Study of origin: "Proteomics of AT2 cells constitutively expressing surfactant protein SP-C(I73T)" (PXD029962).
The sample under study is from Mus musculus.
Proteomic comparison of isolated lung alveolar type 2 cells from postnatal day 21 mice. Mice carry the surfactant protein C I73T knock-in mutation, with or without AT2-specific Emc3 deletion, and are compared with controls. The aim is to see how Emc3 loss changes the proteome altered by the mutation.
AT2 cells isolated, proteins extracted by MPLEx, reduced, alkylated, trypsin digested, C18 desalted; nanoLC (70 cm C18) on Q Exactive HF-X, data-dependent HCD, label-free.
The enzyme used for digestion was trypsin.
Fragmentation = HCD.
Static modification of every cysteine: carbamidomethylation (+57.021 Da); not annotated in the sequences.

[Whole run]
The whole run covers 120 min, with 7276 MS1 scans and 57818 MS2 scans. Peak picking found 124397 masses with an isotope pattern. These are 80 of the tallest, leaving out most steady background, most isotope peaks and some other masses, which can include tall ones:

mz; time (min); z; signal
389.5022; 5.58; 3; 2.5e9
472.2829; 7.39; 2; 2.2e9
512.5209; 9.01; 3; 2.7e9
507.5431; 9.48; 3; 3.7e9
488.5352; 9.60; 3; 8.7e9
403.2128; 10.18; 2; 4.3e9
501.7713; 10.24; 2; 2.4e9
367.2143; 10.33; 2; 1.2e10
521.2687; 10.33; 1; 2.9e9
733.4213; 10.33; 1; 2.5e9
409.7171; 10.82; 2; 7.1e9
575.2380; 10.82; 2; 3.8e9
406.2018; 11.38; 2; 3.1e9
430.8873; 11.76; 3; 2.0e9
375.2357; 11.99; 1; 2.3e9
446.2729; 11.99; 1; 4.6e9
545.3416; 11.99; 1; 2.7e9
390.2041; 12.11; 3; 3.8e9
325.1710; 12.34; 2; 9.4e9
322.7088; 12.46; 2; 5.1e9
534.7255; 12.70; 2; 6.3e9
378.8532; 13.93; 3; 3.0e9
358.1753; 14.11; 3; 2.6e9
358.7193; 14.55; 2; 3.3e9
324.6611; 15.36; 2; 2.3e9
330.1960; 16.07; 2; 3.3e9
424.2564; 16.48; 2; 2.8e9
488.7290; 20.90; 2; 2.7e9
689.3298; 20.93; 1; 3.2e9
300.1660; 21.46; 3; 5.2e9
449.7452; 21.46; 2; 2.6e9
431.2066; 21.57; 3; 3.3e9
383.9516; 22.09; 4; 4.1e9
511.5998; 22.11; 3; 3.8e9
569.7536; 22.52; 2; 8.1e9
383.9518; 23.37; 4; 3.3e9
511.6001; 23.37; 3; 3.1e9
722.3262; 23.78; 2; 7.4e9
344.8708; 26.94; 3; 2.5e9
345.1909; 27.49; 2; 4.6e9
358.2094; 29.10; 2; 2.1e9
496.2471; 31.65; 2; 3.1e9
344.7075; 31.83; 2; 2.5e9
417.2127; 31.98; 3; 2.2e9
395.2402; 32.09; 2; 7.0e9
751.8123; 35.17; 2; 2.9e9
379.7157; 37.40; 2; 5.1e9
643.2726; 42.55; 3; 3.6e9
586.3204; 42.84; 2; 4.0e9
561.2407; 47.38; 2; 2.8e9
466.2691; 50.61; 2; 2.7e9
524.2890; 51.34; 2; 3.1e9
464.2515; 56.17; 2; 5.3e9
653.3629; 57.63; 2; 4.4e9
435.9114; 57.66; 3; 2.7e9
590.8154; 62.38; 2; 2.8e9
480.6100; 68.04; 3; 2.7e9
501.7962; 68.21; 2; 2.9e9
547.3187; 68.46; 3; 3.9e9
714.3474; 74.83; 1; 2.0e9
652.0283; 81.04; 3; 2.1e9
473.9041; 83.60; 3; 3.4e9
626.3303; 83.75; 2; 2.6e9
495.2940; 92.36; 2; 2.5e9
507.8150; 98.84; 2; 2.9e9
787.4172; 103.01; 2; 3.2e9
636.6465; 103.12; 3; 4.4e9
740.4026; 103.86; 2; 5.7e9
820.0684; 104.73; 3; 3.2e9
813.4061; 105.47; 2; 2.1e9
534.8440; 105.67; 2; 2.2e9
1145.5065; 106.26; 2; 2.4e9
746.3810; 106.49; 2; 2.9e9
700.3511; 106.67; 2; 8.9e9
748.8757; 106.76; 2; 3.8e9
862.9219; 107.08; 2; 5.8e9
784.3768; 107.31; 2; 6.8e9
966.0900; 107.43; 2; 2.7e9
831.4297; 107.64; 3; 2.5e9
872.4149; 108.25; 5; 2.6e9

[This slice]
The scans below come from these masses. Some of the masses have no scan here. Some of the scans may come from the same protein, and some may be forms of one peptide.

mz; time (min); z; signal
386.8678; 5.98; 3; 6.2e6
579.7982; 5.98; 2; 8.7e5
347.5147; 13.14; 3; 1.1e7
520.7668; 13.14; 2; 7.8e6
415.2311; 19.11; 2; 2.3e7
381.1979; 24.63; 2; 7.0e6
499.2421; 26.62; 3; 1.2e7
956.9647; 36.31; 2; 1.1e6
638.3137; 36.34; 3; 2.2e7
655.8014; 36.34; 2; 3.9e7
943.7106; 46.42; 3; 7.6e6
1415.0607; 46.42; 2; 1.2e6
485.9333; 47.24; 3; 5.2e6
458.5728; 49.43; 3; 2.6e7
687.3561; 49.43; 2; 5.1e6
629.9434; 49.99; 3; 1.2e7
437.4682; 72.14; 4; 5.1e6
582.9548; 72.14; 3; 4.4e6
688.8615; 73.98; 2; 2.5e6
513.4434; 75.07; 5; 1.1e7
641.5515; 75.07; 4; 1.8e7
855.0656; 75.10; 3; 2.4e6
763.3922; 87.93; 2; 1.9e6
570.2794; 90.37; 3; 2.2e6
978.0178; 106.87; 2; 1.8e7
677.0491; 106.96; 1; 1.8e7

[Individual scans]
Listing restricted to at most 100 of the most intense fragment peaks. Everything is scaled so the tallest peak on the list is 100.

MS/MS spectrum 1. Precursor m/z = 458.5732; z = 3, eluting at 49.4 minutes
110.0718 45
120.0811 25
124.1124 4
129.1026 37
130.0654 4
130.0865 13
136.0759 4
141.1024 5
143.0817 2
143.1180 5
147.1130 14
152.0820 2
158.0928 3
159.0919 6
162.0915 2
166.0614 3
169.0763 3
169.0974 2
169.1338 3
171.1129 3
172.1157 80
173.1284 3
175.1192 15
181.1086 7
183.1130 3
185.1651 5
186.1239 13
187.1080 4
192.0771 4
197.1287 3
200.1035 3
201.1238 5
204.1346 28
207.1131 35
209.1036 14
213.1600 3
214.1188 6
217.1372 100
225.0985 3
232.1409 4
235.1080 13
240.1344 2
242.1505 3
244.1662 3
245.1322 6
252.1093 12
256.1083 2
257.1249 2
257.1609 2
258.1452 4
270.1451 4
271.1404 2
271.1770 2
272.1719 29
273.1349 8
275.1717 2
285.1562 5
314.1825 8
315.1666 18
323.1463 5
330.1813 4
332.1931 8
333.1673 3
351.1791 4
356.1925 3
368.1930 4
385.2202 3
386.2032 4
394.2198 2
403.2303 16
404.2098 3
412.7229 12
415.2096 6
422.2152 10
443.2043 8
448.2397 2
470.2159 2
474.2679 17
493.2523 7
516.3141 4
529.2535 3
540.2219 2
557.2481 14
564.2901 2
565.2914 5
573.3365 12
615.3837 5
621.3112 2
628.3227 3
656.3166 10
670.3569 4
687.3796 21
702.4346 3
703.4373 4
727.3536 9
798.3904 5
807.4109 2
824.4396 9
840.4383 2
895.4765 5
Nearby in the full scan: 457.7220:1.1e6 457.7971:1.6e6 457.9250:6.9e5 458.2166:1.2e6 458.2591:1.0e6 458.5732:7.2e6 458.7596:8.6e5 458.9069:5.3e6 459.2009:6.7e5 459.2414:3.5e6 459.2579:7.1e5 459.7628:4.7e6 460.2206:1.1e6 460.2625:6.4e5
Match: MISFAHNVAAQGK (99%)
Peak annotations: y1+ at 147.1130, y2+ at 204.1346, y3+ at 332.1931, y4+ at 403.2303, y5+ at 474.2679, y6+ at 573.3365, y7+ at 687.3796, y8+ at 824.4396, y8++ at 412.7229, y9+ at 895.4765, y9++ at 448.2397, y11++ at 565.2914, b2+ at 245.1322, y1-H2O+ at 129.1026, y1-NH3+ at 130.0865, y2-H2O+ at 186.1239, y2-NH3+ at 187.1080, y3-H2O+ at 314.1825, y3-NH3+ at 315.1666, y4-H2O+ at 385.2202, y4-NH3+ at 386.2032, y7-NH3+ at 670.3569, y8-NH3+ at 807.4109, y8-NH3++ at 404.2098, a2+ at 217.1372, int. AA at 143.0817, int. VA-CO at 143.1180, int. VA at 171.1129, int. IS-CO at 173.1284, int. AH-CO at 181.1086, int. IS-H2O at 183.1130, int. AQ at 200.1035, int. IS at 201.1238, int. SF-CO at 207.1131, int. AH at 209.1036, int. NV at 214.1188, int. SF at 235.1080, int. VAA at 242.1505, int. HN at 252.1093, int. AQG at 257.1249, int. AAQ at 271.1404, int. NVA at 285.1562, int. AHN at 323.1463, int. HNV at 351.1791, int. NVAA at 356.1925, int. AHNV at 422.2152, int. SFAH at 443.2043, int. FAHN at 470.2159, immonium H at 110.0718, immonium F at 120.0811

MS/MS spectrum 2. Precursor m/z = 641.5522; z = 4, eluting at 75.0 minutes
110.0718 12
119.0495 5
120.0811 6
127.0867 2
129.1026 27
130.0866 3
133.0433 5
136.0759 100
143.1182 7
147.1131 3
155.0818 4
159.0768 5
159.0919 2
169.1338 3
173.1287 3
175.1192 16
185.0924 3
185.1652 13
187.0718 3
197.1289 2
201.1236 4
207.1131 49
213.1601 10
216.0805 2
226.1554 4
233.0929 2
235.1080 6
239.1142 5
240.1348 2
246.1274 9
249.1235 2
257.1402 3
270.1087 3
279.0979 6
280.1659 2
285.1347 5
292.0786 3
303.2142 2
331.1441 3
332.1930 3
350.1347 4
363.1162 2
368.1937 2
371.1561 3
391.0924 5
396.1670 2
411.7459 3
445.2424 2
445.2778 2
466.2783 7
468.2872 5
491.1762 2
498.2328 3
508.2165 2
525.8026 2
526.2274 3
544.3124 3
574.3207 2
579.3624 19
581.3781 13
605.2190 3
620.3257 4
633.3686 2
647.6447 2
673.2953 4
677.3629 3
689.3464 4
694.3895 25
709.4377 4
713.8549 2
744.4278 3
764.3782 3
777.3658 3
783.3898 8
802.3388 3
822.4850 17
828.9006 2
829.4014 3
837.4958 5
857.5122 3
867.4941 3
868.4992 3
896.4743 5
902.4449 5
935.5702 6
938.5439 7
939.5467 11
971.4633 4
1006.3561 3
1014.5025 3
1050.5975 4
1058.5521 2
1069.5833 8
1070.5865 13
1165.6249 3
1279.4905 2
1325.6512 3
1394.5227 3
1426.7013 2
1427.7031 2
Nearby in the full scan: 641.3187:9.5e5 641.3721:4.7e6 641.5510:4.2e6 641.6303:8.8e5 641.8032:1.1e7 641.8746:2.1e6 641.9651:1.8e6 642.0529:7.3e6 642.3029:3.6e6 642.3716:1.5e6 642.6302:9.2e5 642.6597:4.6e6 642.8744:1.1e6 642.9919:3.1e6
Match: AYDATTHFETTCDDIKDIYKR (99%)
Peak annotations: y1+ at 175.1192, y2+ at 303.2142, y3+ at 466.2783, y4+ at 579.3624, y5+ at 694.3895, y6+ at 822.4850, y6++ at 411.7459, y7+ at 935.5702, y7++ at 468.2872, y8+ at 1050.5975, y8++ at 525.8026, y9+ at 1165.6249, y10+ at 1325.6512, y11+ at 1426.7013, y11++ at 713.8549, y12++ at 764.3782, y13++ at 828.9006, y15+++ at 647.6447, b2+ at 235.1080, b3+ at 350.1347, y5-NH3+ at 677.3629, a2+ at 207.1131, int. DA-CO at 159.0768, int. DA at 187.0718, int. TH at 239.1142, int. HF-CO at 257.1402, int. YD at 279.0979, int. HF at 285.1347, int. CDD at 391.0924, immonium H at 110.0718, immonium F at 120.0811, immonium C(cam) at 133.0433, immonium Y at 136.0759, y13++ isotope at 829.4014, y11+ isotope at 1427.7031
Probably co-isolated: VLMTQQPRPVL (2+), giving b2+ at 213.1601, y5+ at 581.3781, y6+ at 709.4377, y7+ at 837.4958, y8+ at 938.5439, y9+ at 1069.5833

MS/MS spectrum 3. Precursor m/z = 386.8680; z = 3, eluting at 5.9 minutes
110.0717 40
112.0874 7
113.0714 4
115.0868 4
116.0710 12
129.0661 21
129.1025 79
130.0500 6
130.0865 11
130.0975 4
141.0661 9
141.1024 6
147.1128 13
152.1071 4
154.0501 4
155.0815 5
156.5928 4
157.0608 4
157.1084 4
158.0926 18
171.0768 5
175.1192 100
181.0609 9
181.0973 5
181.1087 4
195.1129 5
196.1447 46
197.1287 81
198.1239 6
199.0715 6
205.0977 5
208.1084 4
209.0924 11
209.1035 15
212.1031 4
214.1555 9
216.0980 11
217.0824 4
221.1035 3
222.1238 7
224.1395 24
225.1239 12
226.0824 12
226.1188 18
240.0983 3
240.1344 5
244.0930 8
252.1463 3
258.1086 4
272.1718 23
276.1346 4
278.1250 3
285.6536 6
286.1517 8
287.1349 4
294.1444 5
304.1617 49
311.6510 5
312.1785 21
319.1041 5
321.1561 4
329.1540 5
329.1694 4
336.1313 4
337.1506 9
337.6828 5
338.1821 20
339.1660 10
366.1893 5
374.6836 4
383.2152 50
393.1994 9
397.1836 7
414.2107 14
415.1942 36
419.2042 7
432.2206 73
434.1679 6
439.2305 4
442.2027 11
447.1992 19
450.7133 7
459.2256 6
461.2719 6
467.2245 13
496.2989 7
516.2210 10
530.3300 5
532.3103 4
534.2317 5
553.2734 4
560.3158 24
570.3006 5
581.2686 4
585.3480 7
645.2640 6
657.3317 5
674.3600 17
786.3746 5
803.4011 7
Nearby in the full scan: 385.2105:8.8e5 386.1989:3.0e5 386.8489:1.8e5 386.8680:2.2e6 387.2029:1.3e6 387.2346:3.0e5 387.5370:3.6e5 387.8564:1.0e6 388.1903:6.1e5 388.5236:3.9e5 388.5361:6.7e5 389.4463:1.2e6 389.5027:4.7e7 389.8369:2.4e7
Match: QLNENKQER (99%)
Peak annotations: y1+ at 175.1192, y2+ at 304.1617, y3+ at 432.2206, y4+ at 560.3158, y5+ at 674.3600, y5++ at 337.6828, y6+ at 803.4011, y7++ at 459.2256, y1-H2O+ at 157.1084, y1-NH3+ at 158.0926, y2-H2O+ at 286.1517, y2-NH3+ at 287.1349, y3-H2O+ at 414.2107, y3-NH3+ at 415.1942, y5-NH3+ at 657.3317, y5-NH3++ at 329.1694, y6-NH3+ at 786.3746, y6-H2O++ at 393.1994, y7-NH3++ at 450.7133, b2-H2O+ at 224.1395, b2-NH3+ at 225.1239, b3-H2O+ at 338.1821, b3-NH3+ at 339.1660, b4-H2O+ at 467.2245, b5-H2O+ at 581.2686, a2+ at 214.1555, immonium R-NH3 at 112.0874

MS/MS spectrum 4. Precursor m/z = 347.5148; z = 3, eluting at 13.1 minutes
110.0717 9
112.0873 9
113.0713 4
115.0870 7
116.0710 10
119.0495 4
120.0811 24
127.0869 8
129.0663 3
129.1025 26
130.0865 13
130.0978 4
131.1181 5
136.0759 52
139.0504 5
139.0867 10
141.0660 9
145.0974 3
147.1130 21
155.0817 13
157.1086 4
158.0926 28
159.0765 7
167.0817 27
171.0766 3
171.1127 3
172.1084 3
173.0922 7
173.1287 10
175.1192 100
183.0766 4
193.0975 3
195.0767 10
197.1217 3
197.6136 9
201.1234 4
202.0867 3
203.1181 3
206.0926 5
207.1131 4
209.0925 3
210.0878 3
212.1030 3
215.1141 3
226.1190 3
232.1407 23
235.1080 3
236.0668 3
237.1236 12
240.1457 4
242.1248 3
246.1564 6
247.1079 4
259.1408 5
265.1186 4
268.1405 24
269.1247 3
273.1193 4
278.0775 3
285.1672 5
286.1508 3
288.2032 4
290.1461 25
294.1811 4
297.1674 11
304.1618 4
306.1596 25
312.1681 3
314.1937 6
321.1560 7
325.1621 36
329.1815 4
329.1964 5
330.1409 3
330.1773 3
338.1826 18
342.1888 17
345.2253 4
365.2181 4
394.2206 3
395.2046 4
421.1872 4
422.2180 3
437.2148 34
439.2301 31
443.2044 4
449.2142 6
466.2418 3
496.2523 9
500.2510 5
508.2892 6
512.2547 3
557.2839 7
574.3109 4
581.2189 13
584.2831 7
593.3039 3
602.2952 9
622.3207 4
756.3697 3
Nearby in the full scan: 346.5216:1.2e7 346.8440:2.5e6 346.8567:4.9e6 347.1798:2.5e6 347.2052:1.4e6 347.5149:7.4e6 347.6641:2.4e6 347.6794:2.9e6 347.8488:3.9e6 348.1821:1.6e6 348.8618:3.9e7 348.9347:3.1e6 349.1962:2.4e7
Match: QRGPYTYR (99%)
Peak annotations: y1+ at 175.1192, y2+ at 338.1826, y3+ at 439.2301, y6+ at 756.3697, b2+ at 285.1672, b3+ at 342.1888, y1-H2O+ at 157.1086, y1-NH3+ at 158.0926, y2-NH3+ at 321.1560, y4-H2O+ at 584.2831, b2-NH3+ at 268.1405, b3-NH3+ at 325.1621, b4-NH3+ at 422.2180, a3+ at 314.1937, immonium R-NH3 at 112.0873, immonium Y at 136.0759

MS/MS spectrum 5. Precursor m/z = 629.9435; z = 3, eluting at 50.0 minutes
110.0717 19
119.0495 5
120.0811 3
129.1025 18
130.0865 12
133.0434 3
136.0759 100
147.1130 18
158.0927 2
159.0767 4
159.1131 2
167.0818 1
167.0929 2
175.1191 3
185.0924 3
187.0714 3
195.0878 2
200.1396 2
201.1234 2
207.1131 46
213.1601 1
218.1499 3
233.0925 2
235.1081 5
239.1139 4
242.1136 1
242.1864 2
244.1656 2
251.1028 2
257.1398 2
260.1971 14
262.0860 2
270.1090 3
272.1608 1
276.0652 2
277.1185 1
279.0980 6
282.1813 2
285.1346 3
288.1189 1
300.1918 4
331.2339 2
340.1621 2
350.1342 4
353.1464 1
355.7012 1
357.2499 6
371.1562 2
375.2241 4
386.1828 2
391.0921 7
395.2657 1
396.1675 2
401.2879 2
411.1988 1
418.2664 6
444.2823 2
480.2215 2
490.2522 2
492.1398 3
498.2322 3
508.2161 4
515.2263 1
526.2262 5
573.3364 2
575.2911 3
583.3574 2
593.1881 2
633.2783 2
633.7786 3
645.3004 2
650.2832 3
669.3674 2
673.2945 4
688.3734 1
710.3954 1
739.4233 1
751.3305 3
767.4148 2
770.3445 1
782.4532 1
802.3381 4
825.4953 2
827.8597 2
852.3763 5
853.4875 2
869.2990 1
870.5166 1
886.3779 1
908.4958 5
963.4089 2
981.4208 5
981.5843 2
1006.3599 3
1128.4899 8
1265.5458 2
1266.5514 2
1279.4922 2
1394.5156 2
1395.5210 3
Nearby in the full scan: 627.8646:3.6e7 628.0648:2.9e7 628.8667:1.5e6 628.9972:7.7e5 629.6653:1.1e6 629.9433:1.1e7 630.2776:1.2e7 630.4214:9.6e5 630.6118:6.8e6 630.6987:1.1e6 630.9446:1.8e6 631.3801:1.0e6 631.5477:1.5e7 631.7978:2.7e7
Compared with scan 2, the neutral mass is about 675.37 Da lighter. The peaks in common include scan 2's b2+ and b3+. Moved by the same mass: scan 2's y6+ to 147.1130 (y1+ here), y7+ to 260.1971 (y2+ here), y8+ to 375.2241 (y3+ here), y9+ to 490.2522 (y4+ here), y10+ to 650.2832 (y5+ here).
Match: AYDATTHFETTCDDIK (99%)
Peak annotations: y1+ at 147.1130, y2+ at 260.1971, y3+ at 375.2241, y4+ at 490.2522, y5+ at 650.2832, y6+ at 751.3305, y7+ at 852.3763, y8+ at 981.4208, y9+ at 1128.4899, y10+ at 1265.5458, y10++ at 633.2783, b2+ at 235.1081, b3+ at 350.1342, y1-H2O+ at 129.1025, y1-NH3+ at 130.0865, y2-H2O+ at 242.1864, y8-H2O+ at 963.4089, a2+ at 207.1131, int. DA-CO at 159.0767, int. DA at 187.0714, int. TH at 239.1139, int. YD-CO at 251.1028, int. HF-CO at 257.1398, int. TC at 262.0860, int. DAT-H2O at 270.1090, int. CD at 276.0652, int. FE at 277.1185, int. YD at 279.0980, int. HF at 285.1346, int. DAT at 288.1189, int. TTH at 340.1621, int. THF at 386.1828, int. CDD at 391.0921, int. ATTH at 411.1988, int. TCDD at 492.1398, int. THFE at 515.2263, immonium H at 110.0717, immonium F at 120.0811, immonium C(cam) at 133.0434, immonium Y at 136.0759, y10++ isotope at 633.7786, y10+ isotope at 1266.5514

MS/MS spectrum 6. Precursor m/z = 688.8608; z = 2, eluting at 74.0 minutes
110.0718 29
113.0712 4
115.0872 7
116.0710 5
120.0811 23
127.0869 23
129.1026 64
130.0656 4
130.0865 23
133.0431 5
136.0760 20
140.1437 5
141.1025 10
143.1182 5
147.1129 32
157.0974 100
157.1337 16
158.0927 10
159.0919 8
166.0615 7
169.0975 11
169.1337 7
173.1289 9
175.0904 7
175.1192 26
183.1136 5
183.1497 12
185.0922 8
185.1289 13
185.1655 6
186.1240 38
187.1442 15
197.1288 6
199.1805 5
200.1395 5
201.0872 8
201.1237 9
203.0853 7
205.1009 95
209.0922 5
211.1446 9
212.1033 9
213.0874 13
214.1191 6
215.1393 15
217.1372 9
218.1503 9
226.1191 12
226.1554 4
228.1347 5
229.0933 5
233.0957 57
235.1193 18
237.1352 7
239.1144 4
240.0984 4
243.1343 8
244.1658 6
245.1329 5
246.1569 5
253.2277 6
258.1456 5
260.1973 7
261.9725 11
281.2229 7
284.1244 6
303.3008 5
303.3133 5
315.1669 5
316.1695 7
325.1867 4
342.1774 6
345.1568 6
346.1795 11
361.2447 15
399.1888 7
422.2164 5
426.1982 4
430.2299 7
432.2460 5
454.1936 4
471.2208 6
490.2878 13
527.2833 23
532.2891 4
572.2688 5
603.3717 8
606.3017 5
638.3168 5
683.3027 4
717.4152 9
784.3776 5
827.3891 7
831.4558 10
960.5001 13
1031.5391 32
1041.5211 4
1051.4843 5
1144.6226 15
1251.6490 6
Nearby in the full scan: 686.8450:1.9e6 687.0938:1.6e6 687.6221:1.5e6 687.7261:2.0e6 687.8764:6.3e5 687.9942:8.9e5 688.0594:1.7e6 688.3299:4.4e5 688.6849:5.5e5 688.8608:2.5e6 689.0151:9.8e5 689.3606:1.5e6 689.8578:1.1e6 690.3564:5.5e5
Match: TMLAENNLETLK (99%)
Peak annotations: y1+ at 147.1129, y2+ at 260.1973, y3+ at 361.2447, y4+ at 490.2878, y5+ at 603.3717, y6+ at 717.4152, y7+ at 831.4558, y8+ at 960.5001, y9+ at 1031.5391, y10+ at 1144.6226, b2+ at 233.0957, b3+ at 346.1795, y1-H2O+ at 129.1026, y1-NH3+ at 130.0865, a2+ at 205.1009, int. MLA at 316.1695, int. NNL at 342.1774, int. ENNL at 471.2208

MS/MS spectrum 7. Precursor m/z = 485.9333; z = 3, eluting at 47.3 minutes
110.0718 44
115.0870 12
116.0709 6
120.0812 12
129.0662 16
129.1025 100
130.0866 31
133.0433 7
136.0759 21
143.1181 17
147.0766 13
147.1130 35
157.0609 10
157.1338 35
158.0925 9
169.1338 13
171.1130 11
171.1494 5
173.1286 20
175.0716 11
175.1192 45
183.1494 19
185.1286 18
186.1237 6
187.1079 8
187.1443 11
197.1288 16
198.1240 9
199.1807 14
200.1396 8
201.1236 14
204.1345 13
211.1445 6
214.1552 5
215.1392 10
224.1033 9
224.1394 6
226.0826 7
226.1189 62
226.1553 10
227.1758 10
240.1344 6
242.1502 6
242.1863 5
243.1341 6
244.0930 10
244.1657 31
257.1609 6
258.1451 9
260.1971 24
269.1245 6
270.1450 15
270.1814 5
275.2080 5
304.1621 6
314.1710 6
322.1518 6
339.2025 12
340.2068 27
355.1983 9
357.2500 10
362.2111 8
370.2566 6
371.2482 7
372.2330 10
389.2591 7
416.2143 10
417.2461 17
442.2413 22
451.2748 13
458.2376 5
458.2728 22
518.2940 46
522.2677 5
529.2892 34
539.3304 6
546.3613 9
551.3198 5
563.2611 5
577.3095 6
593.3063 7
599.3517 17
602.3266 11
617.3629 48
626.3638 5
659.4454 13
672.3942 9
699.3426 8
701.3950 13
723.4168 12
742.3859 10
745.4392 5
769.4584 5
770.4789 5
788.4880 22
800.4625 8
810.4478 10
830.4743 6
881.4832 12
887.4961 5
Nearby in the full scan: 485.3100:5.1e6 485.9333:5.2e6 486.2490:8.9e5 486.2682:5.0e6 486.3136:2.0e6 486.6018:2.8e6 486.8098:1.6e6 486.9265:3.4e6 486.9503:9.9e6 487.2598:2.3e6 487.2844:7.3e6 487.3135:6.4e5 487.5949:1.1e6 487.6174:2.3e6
Match: SSSSLLASPSHIAAK (99%)
Peak annotations: y1+ at 147.1130, y5+ at 539.3304, y6+ at 626.3638, y7+ at 723.4168, y7++ at 362.2111, y8+ at 810.4478, y9+ at 881.4832, b2+ at 175.0716, y1-H2O+ at 129.1025, y1-NH3+ at 130.0866, y2-H2O+ at 200.1396, y2-NH3+ at 201.1236, b2-H2O+ at 157.0609, b3-H2O+ at 244.0930, a2+ at 147.0766, immonium H at 110.0718

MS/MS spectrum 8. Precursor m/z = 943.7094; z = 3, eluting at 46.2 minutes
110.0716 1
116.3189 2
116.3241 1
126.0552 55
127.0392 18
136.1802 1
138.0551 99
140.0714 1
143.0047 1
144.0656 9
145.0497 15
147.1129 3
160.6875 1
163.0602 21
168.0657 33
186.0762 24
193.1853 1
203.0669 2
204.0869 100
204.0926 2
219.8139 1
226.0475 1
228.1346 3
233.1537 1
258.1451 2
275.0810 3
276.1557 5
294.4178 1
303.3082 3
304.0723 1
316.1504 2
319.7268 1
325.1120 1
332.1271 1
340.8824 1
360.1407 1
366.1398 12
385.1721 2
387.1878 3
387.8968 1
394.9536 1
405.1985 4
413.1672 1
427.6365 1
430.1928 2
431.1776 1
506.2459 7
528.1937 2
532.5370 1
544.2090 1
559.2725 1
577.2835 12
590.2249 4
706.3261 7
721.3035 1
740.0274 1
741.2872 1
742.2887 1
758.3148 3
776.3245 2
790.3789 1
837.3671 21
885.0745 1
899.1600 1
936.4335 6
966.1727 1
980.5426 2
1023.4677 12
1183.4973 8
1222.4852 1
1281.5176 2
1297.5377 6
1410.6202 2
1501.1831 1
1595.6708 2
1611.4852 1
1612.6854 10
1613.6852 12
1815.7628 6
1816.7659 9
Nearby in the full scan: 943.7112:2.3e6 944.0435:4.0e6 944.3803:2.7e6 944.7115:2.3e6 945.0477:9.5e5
Match: SDIN(+1216.42)CSVMEATEEK (90%)
Peak annotations: y1+ at 147.1129, y2+ at 276.1557, y3+ at 405.1985, y4+ at 506.2459, y5+ at 577.2835, y6+ at 706.3261, y7+ at 837.3671, y8+ at 936.4335, y9+ at 1023.4677, y10+ at 1183.4973, y11+ at 1297.5377, y12+ at 1410.6202, b2+ at 203.0669, b3+ at 316.1504, b4+ at 430.1928, b5+ at 590.2249, b7+ at 776.3245, y2-H2O+ at 258.1451, y3-H2O+ at 387.1878, y5-H2O+ at 559.2725, b4-NH3+ at 413.1672, b7-H2O+ at 758.3148, ox HexNAc fragment at 138.0551, ox HexNAc fragment at 144.0656, ox HexNAc-2H2O at 168.0657, ox HexNAc-H2O at 186.0762, ox HexNAc at 204.0869, ox HexHexNAc at 366.1398, ox Hex2HexNAc at 528.1937, Y0+ at 1612.6854, Y1+ at 1815.7628, int. IN at 228.1346, int. NC at 275.0810, int. MEA at 332.1271, int. TEE at 360.1407, int. EATE at 431.1776, Y0+ isotope at 1613.6852, Y1+ isotope at 1816.7659

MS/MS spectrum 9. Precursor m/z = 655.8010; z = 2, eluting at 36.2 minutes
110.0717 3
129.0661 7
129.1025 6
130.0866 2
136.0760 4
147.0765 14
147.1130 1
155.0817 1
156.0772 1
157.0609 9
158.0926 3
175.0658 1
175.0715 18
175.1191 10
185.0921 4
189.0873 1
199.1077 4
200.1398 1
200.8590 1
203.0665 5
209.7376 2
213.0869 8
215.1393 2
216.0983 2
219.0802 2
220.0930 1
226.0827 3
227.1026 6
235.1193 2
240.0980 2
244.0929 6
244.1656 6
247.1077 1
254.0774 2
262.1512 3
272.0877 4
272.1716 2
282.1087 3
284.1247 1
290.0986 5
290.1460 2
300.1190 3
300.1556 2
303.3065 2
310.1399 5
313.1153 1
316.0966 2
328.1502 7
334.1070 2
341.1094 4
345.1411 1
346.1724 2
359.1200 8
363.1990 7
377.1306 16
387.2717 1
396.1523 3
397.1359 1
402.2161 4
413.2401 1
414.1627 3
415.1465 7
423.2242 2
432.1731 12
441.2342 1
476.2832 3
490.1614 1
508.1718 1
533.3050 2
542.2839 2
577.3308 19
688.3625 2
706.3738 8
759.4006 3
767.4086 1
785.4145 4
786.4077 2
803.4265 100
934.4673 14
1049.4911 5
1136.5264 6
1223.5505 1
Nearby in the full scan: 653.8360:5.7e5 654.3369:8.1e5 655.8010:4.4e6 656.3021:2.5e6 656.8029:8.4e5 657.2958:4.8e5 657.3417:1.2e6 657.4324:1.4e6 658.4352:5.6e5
Match: SSSDMPETITSR (99%)
Peak annotations: y1+ at 175.1191, y2+ at 262.1512, y3+ at 363.1990, y4+ at 476.2832, y5+ at 577.3308, y6+ at 706.3738, y7+ at 803.4265, y7++ at 402.2161, y8+ at 934.4673, y9+ at 1049.4911, y10+ at 1136.5264, y11+ at 1223.5505, b2+ at 175.0715, b4+ at 377.1306, b5+ at 508.1718, y1-NH3+ at 158.0926, y3-NH3+ at 346.1724, y6-H2O+ at 688.3625, y7-H2O+ at 785.4145, y7-NH3+ at 786.4077, b2-H2O+ at 157.0609, b3-H2O+ at 244.0929, b4-H2O+ at 359.1200, b5-H2O+ at 490.1614, a2+ at 147.0765, int. TS at 189.0873, int. PE-CO at 199.1077, int. SD at 203.0665, int. TI at 215.1393, int. PE at 227.1026, int. SSD-H2O at 272.0877, int. SSD at 290.0986, int. PET-H2O at 310.1399, int. SDM-H2O at 316.0966, int. PET at 328.1502, int. SDM at 334.1070, int. PETI at 441.2342, int. PETIT at 542.2839

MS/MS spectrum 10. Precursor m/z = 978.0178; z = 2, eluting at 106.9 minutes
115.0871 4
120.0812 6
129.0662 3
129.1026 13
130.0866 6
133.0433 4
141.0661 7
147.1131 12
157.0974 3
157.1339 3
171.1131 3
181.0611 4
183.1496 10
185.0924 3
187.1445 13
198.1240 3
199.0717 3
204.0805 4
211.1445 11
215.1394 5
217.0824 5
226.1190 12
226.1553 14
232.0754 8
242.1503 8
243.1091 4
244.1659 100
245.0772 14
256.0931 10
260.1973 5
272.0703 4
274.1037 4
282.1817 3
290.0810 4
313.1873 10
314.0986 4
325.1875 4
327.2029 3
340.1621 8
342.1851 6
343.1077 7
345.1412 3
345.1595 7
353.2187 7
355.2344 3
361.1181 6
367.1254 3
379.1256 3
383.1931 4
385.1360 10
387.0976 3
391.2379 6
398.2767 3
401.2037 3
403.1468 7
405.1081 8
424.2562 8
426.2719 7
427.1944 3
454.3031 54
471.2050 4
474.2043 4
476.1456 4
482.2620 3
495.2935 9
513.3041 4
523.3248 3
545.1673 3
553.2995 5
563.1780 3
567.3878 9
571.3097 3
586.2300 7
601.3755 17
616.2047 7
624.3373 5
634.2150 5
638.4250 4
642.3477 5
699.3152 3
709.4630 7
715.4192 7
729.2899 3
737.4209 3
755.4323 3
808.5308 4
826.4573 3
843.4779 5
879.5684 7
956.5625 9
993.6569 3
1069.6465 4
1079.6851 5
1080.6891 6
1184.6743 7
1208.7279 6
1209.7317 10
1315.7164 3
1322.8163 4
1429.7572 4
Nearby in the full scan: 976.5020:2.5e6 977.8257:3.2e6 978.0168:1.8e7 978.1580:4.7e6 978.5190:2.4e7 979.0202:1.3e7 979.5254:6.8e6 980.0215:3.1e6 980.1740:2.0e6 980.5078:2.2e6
Match: GTDECAIESIAVAAIPIPK (99%)
Peak annotations: y1+ at 147.1131, y2+ at 244.1659, y4+ at 454.3031, y5+ at 567.3878, y6+ at 638.4250, y7+ at 709.4630, y8+ at 808.5308, y9+ at 879.5684, y11+ at 1079.6851, y12+ at 1208.7279, b3+ at 274.1037, b4+ at 403.1468, b5+ at 563.1780, b6+ at 634.2150, y1-H2O+ at 129.1026, y1-NH3+ at 130.0866, y2-H2O+ at 226.1553, b2-H2O+ at 141.0661, b3-H2O+ at 256.0931, b4-H2O+ at 385.1360, b5-H2O+ at 545.1673, b6-H2O+ at 616.2047, b7-H2O+ at 729.2899, int. AVA at 242.1503, int. AIP at 282.1817, int. AVAA at 313.1873, int. ECA-H2O at 343.1077, int. CAI at 345.1595, int. AAIP at 353.2187, int. IAVA at 355.2344, int. ECA at 361.1181, int. DEC-H2O at 387.0976, int. AIES at 401.2037, int. DEC at 405.1081, int. ECAI at 474.2043, int. DECA at 476.1456, immonium C(cam) at 133.0433, y11+ isotope at 1080.6891

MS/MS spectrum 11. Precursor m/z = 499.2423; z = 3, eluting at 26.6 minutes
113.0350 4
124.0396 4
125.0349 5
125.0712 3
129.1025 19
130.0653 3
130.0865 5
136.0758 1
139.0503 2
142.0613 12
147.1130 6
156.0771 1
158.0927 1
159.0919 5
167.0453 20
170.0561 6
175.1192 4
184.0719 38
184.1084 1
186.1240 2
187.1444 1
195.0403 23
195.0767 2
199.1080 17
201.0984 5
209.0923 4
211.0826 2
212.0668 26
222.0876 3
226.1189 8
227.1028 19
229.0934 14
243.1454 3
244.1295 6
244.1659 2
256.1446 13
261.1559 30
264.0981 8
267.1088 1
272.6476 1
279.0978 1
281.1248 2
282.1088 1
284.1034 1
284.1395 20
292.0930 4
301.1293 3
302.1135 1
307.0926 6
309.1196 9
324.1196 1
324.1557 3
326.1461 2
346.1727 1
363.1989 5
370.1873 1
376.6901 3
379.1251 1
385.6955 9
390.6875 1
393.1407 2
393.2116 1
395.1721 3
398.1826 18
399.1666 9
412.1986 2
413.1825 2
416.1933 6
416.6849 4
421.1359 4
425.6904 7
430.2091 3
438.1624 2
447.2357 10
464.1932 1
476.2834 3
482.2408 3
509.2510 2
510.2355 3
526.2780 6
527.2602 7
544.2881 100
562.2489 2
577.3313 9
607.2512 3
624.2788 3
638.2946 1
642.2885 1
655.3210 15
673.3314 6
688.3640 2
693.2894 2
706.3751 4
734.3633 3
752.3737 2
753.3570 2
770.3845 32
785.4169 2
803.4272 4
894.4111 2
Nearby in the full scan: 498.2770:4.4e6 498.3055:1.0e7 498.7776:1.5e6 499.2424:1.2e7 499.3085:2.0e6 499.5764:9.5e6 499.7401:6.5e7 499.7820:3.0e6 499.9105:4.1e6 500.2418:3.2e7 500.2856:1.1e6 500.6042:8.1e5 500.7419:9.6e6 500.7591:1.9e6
Against scan 9, this peptide measures about 185.12 Da heavier. Shared peaks include scan 9's y1+, y3+, y4+, y5+, y6+ and y7+. Shifted by that mass: that scan's b4+ to 562.2489 (b6+ here), b5+ to 693.2894 (b7+ here).
Match: GKSSSDMPETITSR (90%)
Peak annotations: y1+ at 175.1192, y3+ at 363.1989, y4+ at 476.2834, y5+ at 577.3313, y6+ at 706.3751, y7+ at 803.4272, b2+ at 186.1240, b6+ at 562.2489, b7+ at 693.2894, y1-NH3+ at 158.0927, y3-NH3+ at 346.1727, y6-H2O+ at 688.3640, y7-H2O+ at 785.4169, y7-H2O++ at 393.2116

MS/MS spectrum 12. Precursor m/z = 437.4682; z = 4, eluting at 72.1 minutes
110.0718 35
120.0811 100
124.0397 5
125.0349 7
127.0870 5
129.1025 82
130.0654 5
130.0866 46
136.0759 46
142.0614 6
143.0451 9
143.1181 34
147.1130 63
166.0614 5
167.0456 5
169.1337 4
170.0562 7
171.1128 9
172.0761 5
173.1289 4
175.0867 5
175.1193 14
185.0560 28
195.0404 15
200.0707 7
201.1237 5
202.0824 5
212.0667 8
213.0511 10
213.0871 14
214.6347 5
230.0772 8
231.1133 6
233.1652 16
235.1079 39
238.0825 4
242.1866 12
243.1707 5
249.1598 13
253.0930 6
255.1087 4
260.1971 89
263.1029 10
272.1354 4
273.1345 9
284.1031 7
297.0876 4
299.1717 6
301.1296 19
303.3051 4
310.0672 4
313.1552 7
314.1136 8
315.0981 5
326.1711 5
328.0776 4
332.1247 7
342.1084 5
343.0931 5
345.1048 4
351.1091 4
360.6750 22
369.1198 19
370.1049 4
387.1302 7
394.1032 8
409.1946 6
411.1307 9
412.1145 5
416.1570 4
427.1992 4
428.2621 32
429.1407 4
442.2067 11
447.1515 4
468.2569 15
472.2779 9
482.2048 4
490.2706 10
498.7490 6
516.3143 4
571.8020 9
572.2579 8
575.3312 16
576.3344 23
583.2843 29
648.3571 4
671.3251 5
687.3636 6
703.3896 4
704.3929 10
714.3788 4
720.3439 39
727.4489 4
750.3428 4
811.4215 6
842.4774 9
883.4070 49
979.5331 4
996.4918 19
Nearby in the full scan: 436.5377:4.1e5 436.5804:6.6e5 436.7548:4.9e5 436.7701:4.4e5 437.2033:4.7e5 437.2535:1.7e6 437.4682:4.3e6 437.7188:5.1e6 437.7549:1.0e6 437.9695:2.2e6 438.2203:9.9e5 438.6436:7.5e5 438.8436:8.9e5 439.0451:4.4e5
Match: DNDFIYHDRVPDLK (99%)
Peak annotations: y1+ at 147.1130, y2+ at 260.1971, y4+ at 472.2779, y6+ at 727.4489, y7+ at 842.4774, y8+ at 979.5331, y8++ at 490.2706, y9++ at 571.8020, y11+++ at 468.2569, b2+ at 230.0772, b3+ at 345.1048, y1-H2O+ at 129.1025, y1-NH3+ at 130.0866, y2-H2O+ at 242.1866, y2-NH3+ at 243.1707, b2-H2O+ at 212.0667, b2-NH3+ at 213.0511, b3-NH3+ at 328.0776, a2+ at 202.0824, int. PDL at 326.1711, int. HDR at 409.1946, int. YHD at 416.1570, int. YHDR at 572.2579, immonium H at 110.0718, immonium F at 120.0811, immonium Y at 136.0759

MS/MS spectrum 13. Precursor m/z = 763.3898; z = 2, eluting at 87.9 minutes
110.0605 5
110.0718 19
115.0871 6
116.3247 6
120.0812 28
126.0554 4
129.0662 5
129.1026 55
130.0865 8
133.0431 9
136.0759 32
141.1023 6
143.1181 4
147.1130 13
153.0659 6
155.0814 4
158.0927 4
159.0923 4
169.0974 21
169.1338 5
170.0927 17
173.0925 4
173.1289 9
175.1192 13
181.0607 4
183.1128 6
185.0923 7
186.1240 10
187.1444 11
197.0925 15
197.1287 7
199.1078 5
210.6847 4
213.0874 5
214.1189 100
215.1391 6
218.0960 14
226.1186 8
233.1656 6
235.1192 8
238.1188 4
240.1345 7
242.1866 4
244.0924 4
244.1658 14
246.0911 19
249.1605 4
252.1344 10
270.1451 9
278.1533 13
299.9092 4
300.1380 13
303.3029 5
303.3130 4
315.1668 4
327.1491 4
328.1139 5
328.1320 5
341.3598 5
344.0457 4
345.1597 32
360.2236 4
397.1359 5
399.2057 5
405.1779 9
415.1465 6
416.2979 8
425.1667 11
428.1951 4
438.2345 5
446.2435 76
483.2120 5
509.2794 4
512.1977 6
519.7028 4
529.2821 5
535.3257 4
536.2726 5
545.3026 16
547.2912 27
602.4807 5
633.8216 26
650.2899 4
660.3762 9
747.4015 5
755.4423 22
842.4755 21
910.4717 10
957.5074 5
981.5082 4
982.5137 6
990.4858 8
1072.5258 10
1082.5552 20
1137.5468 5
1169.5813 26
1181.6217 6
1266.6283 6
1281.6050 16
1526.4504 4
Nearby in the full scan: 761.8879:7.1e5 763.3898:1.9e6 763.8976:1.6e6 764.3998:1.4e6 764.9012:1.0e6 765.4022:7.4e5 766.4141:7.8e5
Match: VNMVTASYITPAMK (90%)
Peak annotations: y1+ at 147.1130, y2+ at 278.1533, y4+ at 446.2435, y5+ at 547.2912, y6+ at 660.3762, y8+ at 910.4717, y9+ at 981.5082, y10+ at 1082.5552, y11+ at 1181.6217, b2+ at 214.1189, b3+ at 345.1597, y1-H2O+ at 129.1026, y1-NH3+ at 130.0865, y5-H2O+ at 529.2821, b2-NH3+ at 197.0925, b3-H2O+ at 327.1491, b3-NH3+ at 328.1320, a2+ at 186.1240, int. TPA-H2O at 252.1344, int. TPA at 270.1451, int. PAM at 300.1380, immonium Y at 136.0759

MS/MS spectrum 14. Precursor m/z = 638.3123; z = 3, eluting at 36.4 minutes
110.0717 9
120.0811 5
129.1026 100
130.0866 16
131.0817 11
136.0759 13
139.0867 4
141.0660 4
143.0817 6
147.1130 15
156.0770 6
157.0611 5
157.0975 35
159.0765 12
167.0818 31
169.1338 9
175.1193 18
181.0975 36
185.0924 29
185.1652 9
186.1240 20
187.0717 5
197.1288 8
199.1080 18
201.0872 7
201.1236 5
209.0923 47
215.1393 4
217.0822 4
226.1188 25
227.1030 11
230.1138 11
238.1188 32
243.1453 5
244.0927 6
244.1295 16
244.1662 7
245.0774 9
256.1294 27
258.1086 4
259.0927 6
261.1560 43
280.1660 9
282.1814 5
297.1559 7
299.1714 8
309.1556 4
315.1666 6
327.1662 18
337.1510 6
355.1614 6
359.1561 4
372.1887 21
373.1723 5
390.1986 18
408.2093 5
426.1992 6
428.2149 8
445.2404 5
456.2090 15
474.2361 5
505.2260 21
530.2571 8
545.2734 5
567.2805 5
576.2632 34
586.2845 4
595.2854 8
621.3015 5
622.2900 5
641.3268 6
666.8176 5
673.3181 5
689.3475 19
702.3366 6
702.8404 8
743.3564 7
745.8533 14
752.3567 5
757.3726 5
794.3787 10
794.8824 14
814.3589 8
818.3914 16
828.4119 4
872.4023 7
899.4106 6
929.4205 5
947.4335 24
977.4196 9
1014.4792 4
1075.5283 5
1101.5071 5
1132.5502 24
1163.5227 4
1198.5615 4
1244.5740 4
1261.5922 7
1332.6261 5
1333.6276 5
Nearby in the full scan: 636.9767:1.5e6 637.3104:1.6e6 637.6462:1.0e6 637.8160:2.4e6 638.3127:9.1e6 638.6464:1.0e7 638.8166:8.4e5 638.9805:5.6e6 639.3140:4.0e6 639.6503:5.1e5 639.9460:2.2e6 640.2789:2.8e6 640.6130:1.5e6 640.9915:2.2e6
Match: EPVPSAAEGKEELADENK (99%)
Peak annotations: y1+ at 147.1130, y2+ at 261.1560, y2++ at 131.0817, y3+ at 390.1986, y4+ at 505.2260, y5+ at 576.2632, y6+ at 689.3475, y7+ at 818.3914, y8+ at 947.4335, y9+ at 1075.5283, y10+ at 1132.5502, y11+ at 1261.5922, y12+ at 1332.6261, y12++ at 666.8176, y13++ at 702.3366, y14++ at 745.8533, y15++ at 794.3787, b2+ at 227.1030, y1-H2O+ at 129.1026, y1-NH3+ at 130.0866, y2-H2O+ at 243.1453, y2-NH3+ at 244.1295, y3-H2O+ at 372.1887, y3-NH3+ at 373.1723, y8-H2O+ at 929.4205, y11-NH3+ at 1244.5740, y11-H2O++ at 622.2900, b2-H2O+ at 209.0923, a2+ at 199.1080, int. SAA at 230.1138, int. PSA-H2O at 238.1188, int. PSA at 256.1294, int. AEG at 258.1086, int. EGK-H2O at 297.1559, int. EGK at 315.1666, int. PSAA at 327.1662, int. SAAE at 359.1561, int. PSAAE at 456.2090, y13++ isotope at 702.8404, y15++ isotope at 794.8824, y12+ isotope at 1333.6276
Probably co-isolated: ISVYYNESSSK (2+), giving b2+ at 201.1236, y4+ at 408.2093, y7+ at 814.3589, y8+ at 977.4196, y10+ at 1163.5227

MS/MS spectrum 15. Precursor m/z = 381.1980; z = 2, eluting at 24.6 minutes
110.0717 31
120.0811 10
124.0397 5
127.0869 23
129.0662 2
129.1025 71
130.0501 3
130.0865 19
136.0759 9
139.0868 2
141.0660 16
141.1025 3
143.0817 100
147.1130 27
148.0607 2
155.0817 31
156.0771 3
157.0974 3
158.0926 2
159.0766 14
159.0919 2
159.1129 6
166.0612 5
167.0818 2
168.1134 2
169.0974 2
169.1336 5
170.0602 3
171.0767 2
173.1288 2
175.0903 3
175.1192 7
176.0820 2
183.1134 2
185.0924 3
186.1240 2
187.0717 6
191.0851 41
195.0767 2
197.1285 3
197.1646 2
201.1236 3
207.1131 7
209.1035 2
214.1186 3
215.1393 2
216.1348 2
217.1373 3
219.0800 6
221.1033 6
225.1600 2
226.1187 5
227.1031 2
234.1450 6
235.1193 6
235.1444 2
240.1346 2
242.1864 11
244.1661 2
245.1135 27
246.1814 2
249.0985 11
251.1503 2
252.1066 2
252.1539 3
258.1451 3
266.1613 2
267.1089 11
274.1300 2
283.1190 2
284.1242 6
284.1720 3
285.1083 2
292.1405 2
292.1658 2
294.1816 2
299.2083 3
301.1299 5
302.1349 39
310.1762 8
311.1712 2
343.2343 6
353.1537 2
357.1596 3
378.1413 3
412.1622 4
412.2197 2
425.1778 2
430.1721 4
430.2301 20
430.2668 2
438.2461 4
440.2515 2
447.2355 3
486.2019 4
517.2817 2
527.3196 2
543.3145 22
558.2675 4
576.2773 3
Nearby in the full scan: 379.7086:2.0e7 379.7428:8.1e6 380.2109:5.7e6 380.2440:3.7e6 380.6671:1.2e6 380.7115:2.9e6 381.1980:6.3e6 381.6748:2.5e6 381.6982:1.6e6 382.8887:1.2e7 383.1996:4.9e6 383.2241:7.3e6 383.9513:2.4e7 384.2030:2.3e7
Match: SMLKGPE (98%)
Peak annotations: y1+ at 148.0607, y2+ at 245.1135, y3+ at 302.1349, y4+ at 430.2301, y5+ at 543.3145, b2+ at 219.0800, b5+ at 517.2817, y1-H2O+ at 130.0501, y2-H2O+ at 227.1031, y3-H2O+ at 284.1242, y4-H2O+ at 412.2197, a2+ at 191.0851, int. LKG at 299.2083

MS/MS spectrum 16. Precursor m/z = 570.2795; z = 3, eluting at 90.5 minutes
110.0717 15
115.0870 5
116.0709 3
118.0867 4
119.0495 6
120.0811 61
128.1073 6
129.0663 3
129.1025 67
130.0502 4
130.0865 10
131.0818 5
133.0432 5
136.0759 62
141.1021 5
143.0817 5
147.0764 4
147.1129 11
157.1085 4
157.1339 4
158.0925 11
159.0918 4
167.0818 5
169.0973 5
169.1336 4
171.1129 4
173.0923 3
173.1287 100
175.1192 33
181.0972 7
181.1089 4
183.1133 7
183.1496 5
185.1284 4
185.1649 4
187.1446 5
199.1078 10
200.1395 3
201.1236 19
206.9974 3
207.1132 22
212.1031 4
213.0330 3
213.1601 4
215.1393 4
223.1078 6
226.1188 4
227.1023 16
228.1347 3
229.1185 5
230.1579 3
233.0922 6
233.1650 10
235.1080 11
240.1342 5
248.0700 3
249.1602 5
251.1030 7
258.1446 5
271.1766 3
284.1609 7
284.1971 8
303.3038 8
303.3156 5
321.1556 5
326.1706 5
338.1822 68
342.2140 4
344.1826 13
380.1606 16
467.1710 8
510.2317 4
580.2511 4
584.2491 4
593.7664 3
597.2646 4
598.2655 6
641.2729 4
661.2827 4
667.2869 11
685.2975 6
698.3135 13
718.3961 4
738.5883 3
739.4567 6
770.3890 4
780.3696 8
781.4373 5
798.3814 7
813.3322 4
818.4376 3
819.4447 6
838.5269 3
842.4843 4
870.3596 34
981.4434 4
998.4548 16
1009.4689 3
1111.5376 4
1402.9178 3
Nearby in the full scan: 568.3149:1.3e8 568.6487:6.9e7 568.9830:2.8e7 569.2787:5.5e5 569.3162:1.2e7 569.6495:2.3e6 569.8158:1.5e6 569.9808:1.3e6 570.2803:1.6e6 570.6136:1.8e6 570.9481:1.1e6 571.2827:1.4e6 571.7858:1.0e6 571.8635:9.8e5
Match: SLYSFIKGDTSGDYR (99%)
Peak annotations: y1+ at 175.1192, y2+ at 338.1822, y4+ at 510.2317, y5+ at 597.2646, y6+ at 698.3135, y7+ at 813.3322, y8+ at 870.3596, y9+ at 998.4548, y10+ at 1111.5376, b2+ at 201.1236, y1-H2O+ at 157.1085, y1-NH3+ at 158.0925, y2-NH3+ at 321.1556, b2-H2O+ at 183.1133, a2+ at 173.1287, int. SF-CO at 207.1132, int. YS-CO at 223.1078, int. YS-H2O at 233.0922, int. SF at 235.1080, int. YS at 251.1030, immonium F at 120.0811, immonium Y at 136.0759

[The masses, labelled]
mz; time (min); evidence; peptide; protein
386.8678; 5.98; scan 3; QLNENKQER; U2af2
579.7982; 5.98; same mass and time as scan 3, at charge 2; QLNENKQER; U2af2
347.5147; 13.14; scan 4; QRGPYTYR; Cd36
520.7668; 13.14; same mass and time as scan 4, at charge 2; QRGPYTYR; Cd36
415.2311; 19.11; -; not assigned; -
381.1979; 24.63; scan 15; SMLKGPE; Rbbp9
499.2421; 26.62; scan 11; GKSSSDMPETITSR; Hm13
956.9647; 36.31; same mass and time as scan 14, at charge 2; EPVPSAAEGKEELADENK; Cavin2
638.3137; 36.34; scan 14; EPVPSAAEGKEELADENK; Cavin2
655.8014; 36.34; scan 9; SSSDMPETITSR; Hm13
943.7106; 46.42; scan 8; SDIN(+1216.42)CSVMEATEEK; Ctsc
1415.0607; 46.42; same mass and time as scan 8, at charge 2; SDIN(+1216.42)CSVMEATEEK; Ctsc
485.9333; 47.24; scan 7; SSSSLLASPSHIAAK; Esyt2
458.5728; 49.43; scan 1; MISFAHNVAAQGK; Gdi2
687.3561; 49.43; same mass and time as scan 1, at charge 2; MISFAHNVAAQGK; Gdi2
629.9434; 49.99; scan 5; AYDATTHFETTCDDIK; Gdi2
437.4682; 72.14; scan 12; DNDFIYHDRVPDLK; Pdcd6ip
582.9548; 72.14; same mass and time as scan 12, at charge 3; DNDFIYHDRVPDLK; Pdcd6ip
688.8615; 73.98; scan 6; TMLAENNLETLK; Casp8
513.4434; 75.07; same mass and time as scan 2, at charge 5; AYDATTHFETTCDDIKDIYKR; Gdi2
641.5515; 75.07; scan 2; AYDATTHFETTCDDIKDIYKR; Gdi2
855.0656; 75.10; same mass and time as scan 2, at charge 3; AYDATTHFETTCDDIKDIYKR; Gdi2
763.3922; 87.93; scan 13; VNMVTASYITPAMK; Aass
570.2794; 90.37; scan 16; SLYSFIKGDTSGDYR; Anxa4
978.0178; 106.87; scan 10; GTDECAIESIAVAAIPIPK; Ctsc
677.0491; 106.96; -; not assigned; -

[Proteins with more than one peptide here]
- Scans 1, 2 and 5: 3 peptides of Rab GDP dissociation inhibitor beta (Gdi2, Q61598). These scans cover residues 336-348 and 403-423 of its 445 residues.
- Scans 8 and 10: 2 peptides of Dipeptidyl peptidase 1 (Ctsc, P97821). These scans cover residues 50-63 and 443-461 of its 462 residues.
- Scans 9 and 11: 2 peptides of Signal peptide peptidase (Hm13, Q9D8V0). These scans cover residues 60-73 of its 378 residues.